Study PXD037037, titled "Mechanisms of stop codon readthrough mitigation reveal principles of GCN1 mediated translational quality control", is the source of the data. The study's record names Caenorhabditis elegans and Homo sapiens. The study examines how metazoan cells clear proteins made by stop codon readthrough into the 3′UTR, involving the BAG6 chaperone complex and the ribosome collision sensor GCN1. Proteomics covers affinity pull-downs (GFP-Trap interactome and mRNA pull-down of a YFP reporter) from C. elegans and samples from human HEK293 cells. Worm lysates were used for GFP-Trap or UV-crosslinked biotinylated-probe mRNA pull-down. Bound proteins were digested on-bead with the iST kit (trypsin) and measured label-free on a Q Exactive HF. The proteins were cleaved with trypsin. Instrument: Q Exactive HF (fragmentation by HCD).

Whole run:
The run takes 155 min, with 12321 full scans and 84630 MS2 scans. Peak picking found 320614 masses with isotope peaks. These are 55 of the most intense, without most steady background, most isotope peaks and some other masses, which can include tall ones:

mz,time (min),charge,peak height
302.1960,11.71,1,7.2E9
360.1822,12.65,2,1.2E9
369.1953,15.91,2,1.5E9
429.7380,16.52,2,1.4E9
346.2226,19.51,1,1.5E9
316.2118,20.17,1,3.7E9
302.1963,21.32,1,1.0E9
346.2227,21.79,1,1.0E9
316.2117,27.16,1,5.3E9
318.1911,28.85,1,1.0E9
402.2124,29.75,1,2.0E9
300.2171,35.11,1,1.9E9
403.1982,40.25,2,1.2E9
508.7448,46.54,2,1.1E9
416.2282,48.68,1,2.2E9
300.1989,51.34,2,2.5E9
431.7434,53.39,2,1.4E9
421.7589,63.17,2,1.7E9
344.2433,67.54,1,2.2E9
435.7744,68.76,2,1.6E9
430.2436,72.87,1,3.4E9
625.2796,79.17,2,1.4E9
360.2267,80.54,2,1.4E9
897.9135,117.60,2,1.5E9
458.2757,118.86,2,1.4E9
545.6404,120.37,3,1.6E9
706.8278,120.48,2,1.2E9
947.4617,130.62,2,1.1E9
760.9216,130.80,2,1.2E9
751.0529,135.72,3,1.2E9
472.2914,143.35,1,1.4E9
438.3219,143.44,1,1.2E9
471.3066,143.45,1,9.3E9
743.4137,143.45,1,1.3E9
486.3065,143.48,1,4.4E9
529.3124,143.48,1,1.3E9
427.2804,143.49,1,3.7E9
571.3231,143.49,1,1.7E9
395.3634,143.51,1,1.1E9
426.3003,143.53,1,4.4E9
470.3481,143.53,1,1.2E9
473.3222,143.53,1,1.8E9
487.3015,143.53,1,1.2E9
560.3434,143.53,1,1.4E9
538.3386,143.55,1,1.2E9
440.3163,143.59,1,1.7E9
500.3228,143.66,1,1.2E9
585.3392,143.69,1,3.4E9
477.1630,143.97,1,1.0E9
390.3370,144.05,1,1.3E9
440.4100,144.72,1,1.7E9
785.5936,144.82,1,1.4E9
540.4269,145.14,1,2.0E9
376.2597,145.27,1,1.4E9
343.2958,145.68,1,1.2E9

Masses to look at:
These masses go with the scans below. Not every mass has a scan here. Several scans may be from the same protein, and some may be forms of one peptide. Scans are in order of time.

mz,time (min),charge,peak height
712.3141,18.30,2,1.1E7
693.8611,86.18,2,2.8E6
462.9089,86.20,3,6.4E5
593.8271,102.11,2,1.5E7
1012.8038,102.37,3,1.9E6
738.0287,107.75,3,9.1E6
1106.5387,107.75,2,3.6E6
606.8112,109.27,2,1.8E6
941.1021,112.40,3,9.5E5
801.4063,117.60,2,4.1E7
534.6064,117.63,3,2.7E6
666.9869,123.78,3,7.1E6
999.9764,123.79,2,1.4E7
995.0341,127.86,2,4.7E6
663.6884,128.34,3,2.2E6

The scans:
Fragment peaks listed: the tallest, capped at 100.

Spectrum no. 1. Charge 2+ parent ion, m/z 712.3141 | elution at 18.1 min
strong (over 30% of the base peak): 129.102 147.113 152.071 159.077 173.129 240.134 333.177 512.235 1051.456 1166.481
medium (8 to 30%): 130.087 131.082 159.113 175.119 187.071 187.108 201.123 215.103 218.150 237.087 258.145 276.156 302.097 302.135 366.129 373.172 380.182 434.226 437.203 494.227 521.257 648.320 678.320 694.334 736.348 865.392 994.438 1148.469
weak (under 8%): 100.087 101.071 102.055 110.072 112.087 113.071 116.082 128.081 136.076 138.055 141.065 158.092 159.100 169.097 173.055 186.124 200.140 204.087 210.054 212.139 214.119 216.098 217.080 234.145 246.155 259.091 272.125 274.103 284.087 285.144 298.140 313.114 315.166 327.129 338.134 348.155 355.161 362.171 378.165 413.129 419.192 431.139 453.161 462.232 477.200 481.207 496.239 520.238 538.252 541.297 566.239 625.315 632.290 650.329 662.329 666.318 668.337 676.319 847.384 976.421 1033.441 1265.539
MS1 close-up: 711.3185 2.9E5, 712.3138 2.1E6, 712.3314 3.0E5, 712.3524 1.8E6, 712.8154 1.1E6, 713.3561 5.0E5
Likeliest peptide: ASVDGEESQSTDAK
Posterior probability: 99%
Could also be: none in contention
Assigned peaks: {"101.07": "imm(Q)", "102.06": "imm(E)", "129.10": "y1-H2O", "130.09": "y1-NH3", "131.08": "a2", "141.07": "b2-H2O", "147.11": "y1", "159.08": "b2", "159.11": "int. SV-CO", "169.10": "int. SV-H2O", "173.06": "int. DG", "187.07": "int. GE", "187.11": "int. SV", "200.14": "y2-H2O", "201.12": "y2-NH3", "215.10": "int. VD", "216.10": "int. SQ", "217.08": "int. ES", "218.15": "y2", "240.13": "b3-H2O", "258.15": "b3", "259.09": "int. EE", "272.13": "int. VDG", "284.09": "int. DGE-H2O", "302.10": "int. DGE", "302.14": "int. SVD", "315.17": "y3-H2O", "333.18": "y3", "355.16": "b4-H2O", "373.17": "b4", "431.14": "int. DGEE", "434.23": "y4", "521.26": "y5", "632.29": "y6-NH3", "736.35": "y7", "847.38": "y8-H2O", "865.39": "y8", "976.42": "y9-H2O", "994.44": "y9", "1033.44": "y10-H2O", "1051.46": "y10", "1148.47": "y11-H2O", "1166.48": "y11", "1265.54": "y12"}

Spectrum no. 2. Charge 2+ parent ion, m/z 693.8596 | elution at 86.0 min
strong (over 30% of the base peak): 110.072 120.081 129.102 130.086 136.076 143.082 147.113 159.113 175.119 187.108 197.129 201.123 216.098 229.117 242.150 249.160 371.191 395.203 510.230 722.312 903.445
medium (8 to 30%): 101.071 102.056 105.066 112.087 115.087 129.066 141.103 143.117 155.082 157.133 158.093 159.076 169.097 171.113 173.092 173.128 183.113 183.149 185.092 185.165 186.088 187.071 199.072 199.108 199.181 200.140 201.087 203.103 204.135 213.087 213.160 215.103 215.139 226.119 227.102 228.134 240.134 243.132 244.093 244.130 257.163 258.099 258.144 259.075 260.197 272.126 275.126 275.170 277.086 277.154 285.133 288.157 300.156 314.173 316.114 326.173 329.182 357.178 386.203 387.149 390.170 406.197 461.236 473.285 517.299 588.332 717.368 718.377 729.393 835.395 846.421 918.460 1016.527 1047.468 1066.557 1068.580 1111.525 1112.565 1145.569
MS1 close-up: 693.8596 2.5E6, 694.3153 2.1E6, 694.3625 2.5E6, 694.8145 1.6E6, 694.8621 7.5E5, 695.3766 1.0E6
Likeliest peptide: AAVEIGEEALEQK
Posterior probability: 99%
Could also be: none in contention
Assigned peaks: {"101.07": "imm(Q)", "102.06": "imm(E)", "115.09": "a2", "129.10": "y1-H2O", "130.09": "y1-NH3", "143.08": "b2", "147.11": "y1", "242.15": "b3", "257.16": "y2-H2O", "258.14": "y2-NH3", "275.17": "y2", "371.19": "b4", "386.20": "y3-H2O", "517.30": "y4", "588.33": "y5", "846.42": "y7", "903.45": "y8", "1016.53": "y9", "1145.57": "y10"}

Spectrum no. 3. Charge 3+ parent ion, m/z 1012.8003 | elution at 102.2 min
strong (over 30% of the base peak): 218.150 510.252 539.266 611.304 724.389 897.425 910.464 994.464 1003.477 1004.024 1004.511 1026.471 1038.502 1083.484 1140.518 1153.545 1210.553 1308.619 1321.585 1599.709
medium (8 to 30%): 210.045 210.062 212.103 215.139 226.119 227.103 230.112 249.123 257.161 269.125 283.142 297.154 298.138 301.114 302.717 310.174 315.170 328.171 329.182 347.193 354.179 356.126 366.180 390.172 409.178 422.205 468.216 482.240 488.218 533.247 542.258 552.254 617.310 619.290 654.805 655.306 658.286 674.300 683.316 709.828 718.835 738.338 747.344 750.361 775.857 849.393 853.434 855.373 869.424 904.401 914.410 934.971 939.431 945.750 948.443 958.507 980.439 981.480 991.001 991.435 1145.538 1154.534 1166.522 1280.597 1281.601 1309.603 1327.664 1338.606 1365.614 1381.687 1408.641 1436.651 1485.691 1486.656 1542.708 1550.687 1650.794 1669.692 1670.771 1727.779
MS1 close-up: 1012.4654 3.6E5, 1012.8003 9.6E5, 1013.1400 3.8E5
Likeliest peptide: GRGGPGGPGGFEGGPAGAGGFQGN(deam)GAGELTYEAK as its M+1 isotope
Posterior probability: 90%
Could also be: none in contention
Assigned peaks: {"212.10": "int. GGP", "215.14": "int. LT", "218.15": "y2", "226.12": "int. GPA", "269.13": "int. GGPG", "297.15": "y5-H2O^2", "301.11": "int. QGN(deam)", "328.17": "b4", "329.18": "y3-H2O", "347.19": "y3", "354.18": "y6-NH3^2", "482.24": "b6", "510.25": "y4", "533.25": "b13-H2O^2", "539.27": "b7", "542.26": "b13^2", "611.30": "y5", "619.29": "b15^2", "654.81": "b16^2", "655.31": "b16^2 M+1", "674.30": "b17-H2O^2", "683.32": "b17^2", "709.83": "b18-H2O^2", "718.84": "b18^2", "724.39": "y6", "738.34": "b19-H2O^2", "747.34": "b19^2", "750.36": "b10", "775.86": "b20^2", "849.39": "b21^2", "853.43": "y7", "897.43": "b11", "904.40": "b22-H2O^2", "910.46": "y8", "939.43": "y20-H2O^2", "948.44": "y20^2", "981.48": "y9", "1026.47": "b12", "1038.50": "y10", "1083.48": "b13", "1140.52": "b14", "1153.55": "y11", "1210.55": "y12", "1308.62": "b16", "1321.59": "y13-NH3", "1338.61": "y13", "1365.61": "b17", "1436.65": "b18", "1485.69": "y14", "1542.71": "y15", "1550.69": "b20", "1599.71": "y16", "1670.77": "y17", "1727.78": "y18"}

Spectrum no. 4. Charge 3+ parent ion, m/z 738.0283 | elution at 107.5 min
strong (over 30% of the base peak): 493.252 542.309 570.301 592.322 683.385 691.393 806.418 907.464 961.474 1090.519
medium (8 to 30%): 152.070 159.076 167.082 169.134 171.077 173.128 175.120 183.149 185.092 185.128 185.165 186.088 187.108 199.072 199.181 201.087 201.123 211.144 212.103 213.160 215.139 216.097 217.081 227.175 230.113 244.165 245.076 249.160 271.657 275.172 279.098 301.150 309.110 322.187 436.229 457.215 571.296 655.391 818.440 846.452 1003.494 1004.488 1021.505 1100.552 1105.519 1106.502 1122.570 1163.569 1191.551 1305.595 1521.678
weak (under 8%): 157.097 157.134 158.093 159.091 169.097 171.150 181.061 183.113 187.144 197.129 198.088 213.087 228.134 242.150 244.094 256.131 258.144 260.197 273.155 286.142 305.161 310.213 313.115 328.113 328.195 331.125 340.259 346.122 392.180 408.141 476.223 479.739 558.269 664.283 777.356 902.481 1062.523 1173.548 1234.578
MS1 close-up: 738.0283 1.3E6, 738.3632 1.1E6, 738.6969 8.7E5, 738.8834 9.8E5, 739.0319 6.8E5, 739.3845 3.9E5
Likeliest peptide: GRENIIYDETNTDVVGNFR
Posterior probability: 99%
Could also be: none in contention
Assigned peaks: {"157.10": "int. VG", "158.09": "y1-NH3", "175.12": "y1", "198.09": "int. TN-H2O", "199.07": "int. TD-H2O", "199.18": "int. II-CO", "216.10": "int. TN", "217.08": "int. TD", "227.18": "int. II", "228.13": "int. NI", "244.09": "int. EN", "245.08": "int. DE", "279.10": "int. YD", "305.16": "y2-NH3", "313.12": "int. NTD-H2O", "322.19": "y2", "328.11": "int. DET-H2O", "331.13": "int. NTD", "346.12": "int. DET", "392.18": "int. IYD", "408.14": "int. YDE", "436.23": "y3", "457.22": "b4", "476.22": "y4-NH3", "493.25": "y4", "542.31": "a5", "570.30": "b5", "592.32": "y5", "655.39": "a6", "683.39": "b6", "691.39": "y6", "806.42": "y7", "846.45": "b7", "907.46": "y8", "961.47": "b8", "1003.49": "y9-H2O", "1004.49": "y9-NH3", "1021.51": "y9", "1062.52": "a9", "1090.52": "b9", "1105.52": "y10-NH3", "1122.57": "y10", "1163.57": "a10", "1173.55": "b10-H2O", "1191.55": "b10", "1234.58": "y11-NH3", "1305.60": "b11", "1521.68": "b13"}

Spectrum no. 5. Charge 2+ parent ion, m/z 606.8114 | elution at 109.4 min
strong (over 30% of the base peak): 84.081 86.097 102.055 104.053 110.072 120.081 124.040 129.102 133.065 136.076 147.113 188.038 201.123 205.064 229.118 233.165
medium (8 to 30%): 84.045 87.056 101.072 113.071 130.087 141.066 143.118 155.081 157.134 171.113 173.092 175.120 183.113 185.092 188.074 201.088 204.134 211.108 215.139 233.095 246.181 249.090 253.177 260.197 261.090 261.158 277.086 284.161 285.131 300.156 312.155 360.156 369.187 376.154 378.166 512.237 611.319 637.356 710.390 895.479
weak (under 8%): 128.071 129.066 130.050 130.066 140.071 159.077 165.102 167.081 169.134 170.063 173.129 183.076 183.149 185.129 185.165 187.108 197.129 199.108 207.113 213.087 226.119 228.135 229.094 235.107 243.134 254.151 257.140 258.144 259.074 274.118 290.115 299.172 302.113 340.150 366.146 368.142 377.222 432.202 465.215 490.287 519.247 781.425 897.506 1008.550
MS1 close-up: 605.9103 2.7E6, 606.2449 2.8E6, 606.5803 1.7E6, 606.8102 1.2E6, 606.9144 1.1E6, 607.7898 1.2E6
Likeliest peptide: unknown

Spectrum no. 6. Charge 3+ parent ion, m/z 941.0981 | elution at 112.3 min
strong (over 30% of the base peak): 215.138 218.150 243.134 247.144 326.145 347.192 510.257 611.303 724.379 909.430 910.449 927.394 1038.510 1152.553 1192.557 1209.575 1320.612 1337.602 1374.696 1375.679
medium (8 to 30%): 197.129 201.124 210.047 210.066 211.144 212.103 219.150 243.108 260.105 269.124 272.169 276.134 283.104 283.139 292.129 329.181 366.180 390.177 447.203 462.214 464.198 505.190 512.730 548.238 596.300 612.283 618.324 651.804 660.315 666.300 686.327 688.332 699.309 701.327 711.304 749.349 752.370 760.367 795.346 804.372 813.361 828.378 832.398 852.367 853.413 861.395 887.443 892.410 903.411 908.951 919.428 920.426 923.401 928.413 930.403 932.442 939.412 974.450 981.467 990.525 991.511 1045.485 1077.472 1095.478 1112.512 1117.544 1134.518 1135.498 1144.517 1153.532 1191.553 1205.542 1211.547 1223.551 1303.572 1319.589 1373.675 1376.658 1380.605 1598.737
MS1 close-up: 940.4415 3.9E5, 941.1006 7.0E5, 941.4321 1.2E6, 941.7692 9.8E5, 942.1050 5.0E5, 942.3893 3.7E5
Likeliest peptide: GGPGGPGGFEGGPAGAGGFQGNGAGELTYEAK
Posterior probability: 99%
Could also be: none in contention
Assigned peaks: {"197.13": "int. LT-H2O", "201.12": "y2-NH3", "212.10": "b3", "215.14": "int. LT", "218.15": "y2", "243.11": "int. NGA", "243.13": "int. EL", "269.12": "b4", "276.13": "int. FQ", "283.14": "int. GGPA", "326.15": "b5", "329.18": "y3-H2O", "347.19": "y3", "366.18": "int. PGGPG", "390.18": "int. GGFQ", "462.21": "b7-H2O", "510.26": "y4", "611.30": "y5", "660.32": "y13-H2O^2", "666.30": "b9-H2O", "795.35": "b10-H2O", "852.37": "b11-H2O", "910.45": "y8", "927.39": "b12", "1038.51": "y10", "1077.47": "b14-H2O", "1095.48": "b14", "1152.55": "y11", "1191.55": "y12-H2O", "1192.56": "y12-NH3", "1205.54": "b16-H2O", "1209.58": "y12", "1223.55": "b16", "1320.61": "y13-NH3", "1598.74": "y16"}

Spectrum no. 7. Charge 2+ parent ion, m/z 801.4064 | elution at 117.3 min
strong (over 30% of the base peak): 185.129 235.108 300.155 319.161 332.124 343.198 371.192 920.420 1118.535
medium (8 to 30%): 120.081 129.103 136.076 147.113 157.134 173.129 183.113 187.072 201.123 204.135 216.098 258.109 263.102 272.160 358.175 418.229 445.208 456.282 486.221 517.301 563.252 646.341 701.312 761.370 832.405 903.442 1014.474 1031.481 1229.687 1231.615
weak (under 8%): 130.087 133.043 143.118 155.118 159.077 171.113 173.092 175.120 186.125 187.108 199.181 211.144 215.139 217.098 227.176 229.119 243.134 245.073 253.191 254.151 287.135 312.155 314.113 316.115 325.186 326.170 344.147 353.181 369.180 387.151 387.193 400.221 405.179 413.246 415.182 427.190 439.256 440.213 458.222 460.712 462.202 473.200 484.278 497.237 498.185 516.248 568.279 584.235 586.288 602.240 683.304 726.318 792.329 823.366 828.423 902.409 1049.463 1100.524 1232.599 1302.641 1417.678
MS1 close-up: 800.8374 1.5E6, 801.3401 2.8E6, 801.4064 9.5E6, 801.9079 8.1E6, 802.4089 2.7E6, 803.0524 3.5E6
Likeliest peptide: LADAISQAADEVVDGK
Posterior probability: 99%
Could also be: none in contention
Assigned peaks: {"129.10": "y1-H2O", "130.09": "y1-NH3", "147.11": "y1", "157.13": "a2", "159.08": "int. AD-CO", "173.13": "int. IS-CO", "183.11": "int. IS-H2O", "185.13": "b2", "186.13": "y2-H2O", "187.07": "int. AD", "187.11": "y2-NH3", "201.12": "int. IS", "204.14": "y2", "216.10": "int. SQ", "229.12": "int. EV", "258.11": "int. ADA", "272.16": "a3", "287.14": "int. SQA", "300.16": "b3", "316.12": "int. ADE", "319.16": "y3", "343.20": "a4", "344.15": "int. DEV", "353.18": "b4-H2O", "358.18": "int. SQAA", "371.19": "b4", "387.15": "int. AADE", "400.22": "y4-H2O", "415.18": "int. ADEV", "418.23": "y4", "456.28": "a5", "484.28": "b5", "516.25": "y10^2", "517.30": "y5", "646.34": "y6", "761.37": "y7", "832.41": "y8", "903.44": "y9", "1014.47": "y10-NH3", "1100.52": "y11-H2O", "1118.54": "y11", "1231.62": "y12", "1302.64": "y13", "1417.68": "y14"}

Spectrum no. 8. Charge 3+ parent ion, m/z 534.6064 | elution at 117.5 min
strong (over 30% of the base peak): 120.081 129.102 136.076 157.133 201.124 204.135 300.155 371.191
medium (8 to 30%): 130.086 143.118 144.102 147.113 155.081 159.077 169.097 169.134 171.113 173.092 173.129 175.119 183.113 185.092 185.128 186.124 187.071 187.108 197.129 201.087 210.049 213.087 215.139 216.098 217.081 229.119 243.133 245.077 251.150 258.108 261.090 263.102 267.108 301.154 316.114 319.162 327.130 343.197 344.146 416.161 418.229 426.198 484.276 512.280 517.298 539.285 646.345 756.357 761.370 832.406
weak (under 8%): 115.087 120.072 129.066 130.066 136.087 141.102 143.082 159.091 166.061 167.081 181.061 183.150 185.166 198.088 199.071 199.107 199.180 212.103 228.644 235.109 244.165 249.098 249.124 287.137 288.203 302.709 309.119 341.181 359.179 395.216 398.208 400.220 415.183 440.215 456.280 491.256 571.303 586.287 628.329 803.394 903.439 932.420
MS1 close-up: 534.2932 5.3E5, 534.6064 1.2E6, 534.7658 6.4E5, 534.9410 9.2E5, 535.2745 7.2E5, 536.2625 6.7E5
Same neutral mass as scan 7, in a different charge state and at about the same time. The peaks in common include scan 7's y2, y3, y4, y5, y6, y7, y8 and y9.
Likeliest peptide: LADAISQAADEVVDGK
Posterior probability: 99%
Could also be: none in contention
Assigned peaks: {"129.10": "y1-H2O", "130.09": "y1-NH3", "147.11": "y1", "157.13": "a2", "185.13": "b2", "186.12": "y2-H2O", "187.11": "y2-NH3", "204.14": "y2", "258.11": "int. ADA", "287.14": "int. SQA", "300.16": "b3", "301.15": "y3-H2O", "316.11": "int. ADE", "319.16": "y3", "343.20": "a4", "344.15": "int. DEV", "371.19": "b4", "400.22": "y4-H2O", "415.18": "int. ADEV", "418.23": "y4", "456.28": "a5", "484.28": "b5", "517.30": "y5", "571.30": "b6", "628.33": "y6-H2O", "646.35": "y6", "761.37": "y7", "832.41": "y8", "903.44": "y9"}

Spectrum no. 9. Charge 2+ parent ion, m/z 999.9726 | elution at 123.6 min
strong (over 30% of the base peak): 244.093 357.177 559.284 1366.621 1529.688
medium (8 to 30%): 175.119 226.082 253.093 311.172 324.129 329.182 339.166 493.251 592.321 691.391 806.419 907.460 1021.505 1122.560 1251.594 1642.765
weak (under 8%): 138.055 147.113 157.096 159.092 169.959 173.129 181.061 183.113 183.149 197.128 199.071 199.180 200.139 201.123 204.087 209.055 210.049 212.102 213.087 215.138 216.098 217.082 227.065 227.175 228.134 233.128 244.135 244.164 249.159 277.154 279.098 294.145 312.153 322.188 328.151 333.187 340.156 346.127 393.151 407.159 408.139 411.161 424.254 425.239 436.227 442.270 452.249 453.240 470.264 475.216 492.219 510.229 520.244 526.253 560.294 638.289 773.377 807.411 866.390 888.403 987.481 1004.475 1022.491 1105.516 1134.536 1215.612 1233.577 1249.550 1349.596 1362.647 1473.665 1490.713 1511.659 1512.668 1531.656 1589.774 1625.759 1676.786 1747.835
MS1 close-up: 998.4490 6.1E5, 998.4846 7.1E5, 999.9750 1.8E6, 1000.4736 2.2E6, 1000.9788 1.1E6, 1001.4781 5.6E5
Compared with scan 4, the neutral mass is about 213.13 Da lighter. Shared peaks include that scan's y3, y4, y5, y6, y7, y8, y9 and y10. Moved by the same mass: that scan's b5 to 357.18 (b3 here), b6 to 470.26 (b4 here).
Likeliest peptide: ENIIYDETNTDVVGNFR
Posterior probability: 99%
Could also be: none in contention
Assigned peaks: {"157.10": "int. VG", "175.12": "y1", "199.07": "int. TD-H2O", "199.18": "int. II-CO", "200.14": "int. NI-CO", "216.10": "a2", "217.08": "int. TD", "226.08": "b2-H2O", "227.07": "b2-NH3", "227.18": "int. II", "228.13": "int. NI", "244.09": "b2", "249.16": "int. IY-CO", "277.15": "int. IY", "279.10": "int. YD", "322.19": "y2", "329.18": "a3", "339.17": "b3-H2O", "346.13": "int. DET", "357.18": "b3", "408.14": "int. YDE", "436.23": "y3", "452.25": "b4-H2O", "470.26": "b4", "493.25": "y4", "592.32": "y5", "691.39": "y6", "806.42": "y7", "907.46": "y8", "1004.48": "y9-NH3", "1021.51": "y9", "1105.52": "y10-NH3", "1122.56": "y10", "1233.58": "y11-H2O", "1251.59": "y11", "1349.60": "y12-NH3", "1366.62": "y12", "1512.67": "y13-NH3", "1529.69": "y13", "1625.76": "y14-NH3", "1642.77": "y14"}

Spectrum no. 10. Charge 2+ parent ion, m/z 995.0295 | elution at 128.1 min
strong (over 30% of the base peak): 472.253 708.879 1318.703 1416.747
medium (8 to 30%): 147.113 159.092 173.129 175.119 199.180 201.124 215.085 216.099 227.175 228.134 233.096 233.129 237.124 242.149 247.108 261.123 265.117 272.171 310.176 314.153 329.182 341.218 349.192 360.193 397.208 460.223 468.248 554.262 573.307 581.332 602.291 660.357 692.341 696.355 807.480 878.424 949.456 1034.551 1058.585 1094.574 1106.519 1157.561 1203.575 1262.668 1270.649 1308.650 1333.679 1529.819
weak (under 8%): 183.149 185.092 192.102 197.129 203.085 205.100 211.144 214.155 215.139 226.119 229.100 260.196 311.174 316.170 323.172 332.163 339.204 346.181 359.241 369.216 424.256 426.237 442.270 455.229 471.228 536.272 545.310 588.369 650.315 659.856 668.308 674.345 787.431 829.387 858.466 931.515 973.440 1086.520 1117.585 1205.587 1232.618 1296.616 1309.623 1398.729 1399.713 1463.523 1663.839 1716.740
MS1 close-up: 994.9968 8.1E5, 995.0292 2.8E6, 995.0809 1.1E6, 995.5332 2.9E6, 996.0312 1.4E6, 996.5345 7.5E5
Likeliest peptide: MTVQLPPQYTNQGSLALK
Posterior probability: 99%
Could also be: none in contention
Assigned peaks: {"147.11": "y1", "205.10": "a2", "215.09": "b2-H2O", "233.10": "b2", "260.20": "y2", "311.17": "int. TVQ-H2O", "314.15": "b3-H2O", "323.17": "int. PPQ", "329.18": "int. TVQ", "332.16": "b3", "339.20": "int. QLP", "341.22": "int. VQL", "460.22": "b4", "545.31": "a5", "573.31": "b5", "588.37": "y6", "660.36": "y12^2", "708.88": "y13^2", "931.52": "y9", "1094.57": "y10", "1398.73": "y13-H2O", "1399.71": "y13-NH3", "1416.75": "y13", "1529.82": "y14"}

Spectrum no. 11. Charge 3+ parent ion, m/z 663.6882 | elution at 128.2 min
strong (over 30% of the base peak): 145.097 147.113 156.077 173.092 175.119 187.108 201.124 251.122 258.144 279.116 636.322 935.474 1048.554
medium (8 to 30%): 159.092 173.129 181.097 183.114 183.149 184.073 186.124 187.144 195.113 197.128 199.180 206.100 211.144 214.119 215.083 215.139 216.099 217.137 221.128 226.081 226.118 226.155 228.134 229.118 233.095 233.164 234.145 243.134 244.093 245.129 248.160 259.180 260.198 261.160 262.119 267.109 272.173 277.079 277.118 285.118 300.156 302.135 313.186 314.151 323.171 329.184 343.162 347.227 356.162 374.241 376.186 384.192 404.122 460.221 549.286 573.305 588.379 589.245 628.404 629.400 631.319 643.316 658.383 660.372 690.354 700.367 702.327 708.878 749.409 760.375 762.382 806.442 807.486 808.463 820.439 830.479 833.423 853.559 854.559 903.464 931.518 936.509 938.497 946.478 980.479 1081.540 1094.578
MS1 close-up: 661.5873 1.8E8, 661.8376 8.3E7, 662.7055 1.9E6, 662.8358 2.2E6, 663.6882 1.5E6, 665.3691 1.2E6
Same neutral mass as scan 10, at another charge and at about the same time. The peaks in common include scan 10's b4, b5, y1, y2, y6, y9, y10 and y13^2.
Likeliest peptide: MTVQLPPQYTNQGSLALK
Posterior probability: 90%
Could also be: none in contention
Assigned peaks: {"147.11": "y1", "215.08": "b2-H2O", "233.10": "b2", "260.20": "y2", "314.15": "b3-H2O", "460.22": "b4", "573.31": "b5", "588.38": "y6", "700.37": "y13-NH3^2", "708.88": "y13^2", "749.41": "b7-H2O", "820.44": "y15-H2O^2", "830.48": "y8", "931.52": "y9", "1094.58": "y10"}

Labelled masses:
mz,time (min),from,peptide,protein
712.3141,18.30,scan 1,ASVDGEESQSTDAK,cey-2
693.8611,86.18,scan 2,AAVEIGEEALEQK,cey-2
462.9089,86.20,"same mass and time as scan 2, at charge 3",AAVEIGEEALEQK,cey-2
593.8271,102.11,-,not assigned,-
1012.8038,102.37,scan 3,GRGGPGGPGGFEGGPAGAGGFQGN(deam)GAGELTYEAK as its M+1 isotope,ttr-50
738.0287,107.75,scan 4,GRENIIYDETNTDVVGNFR,ttr-50
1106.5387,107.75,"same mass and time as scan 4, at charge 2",GRENIIYDETNTDVVGNFR,ttr-50
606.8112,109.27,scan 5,not assigned,-
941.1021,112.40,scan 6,GGPGGPGGFEGGPAGAGGFQGNGAGELTYEAK,ttr-50
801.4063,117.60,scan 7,LADAISQAADEVVDGK,fum-1
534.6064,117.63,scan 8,LADAISQAADEVVDGK,fum-1
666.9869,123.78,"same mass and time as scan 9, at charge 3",ENIIYDETNTDVVGNFR,ttr-50
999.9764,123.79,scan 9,ENIIYDETNTDVVGNFR,ttr-50
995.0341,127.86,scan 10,MTVQLPPQYTNQGSLALK,ttr-50
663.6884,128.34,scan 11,MTVQLPPQYTNQGSLALK,ttr-50

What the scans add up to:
- Scans 1 and 2: 2 peptides of CSD domain-containing protein (cey-2, P91306). These scans cover residues 7-19 and 162-175 of its 267 residues.
- Scans 3, 4, 6, 9, 10 and 11: 5 peptides of Transthyretin-like family protein (ttr-50, G5EE48). These scans cover residues 23-56, 79-97 and 131-148 of its 213 residues.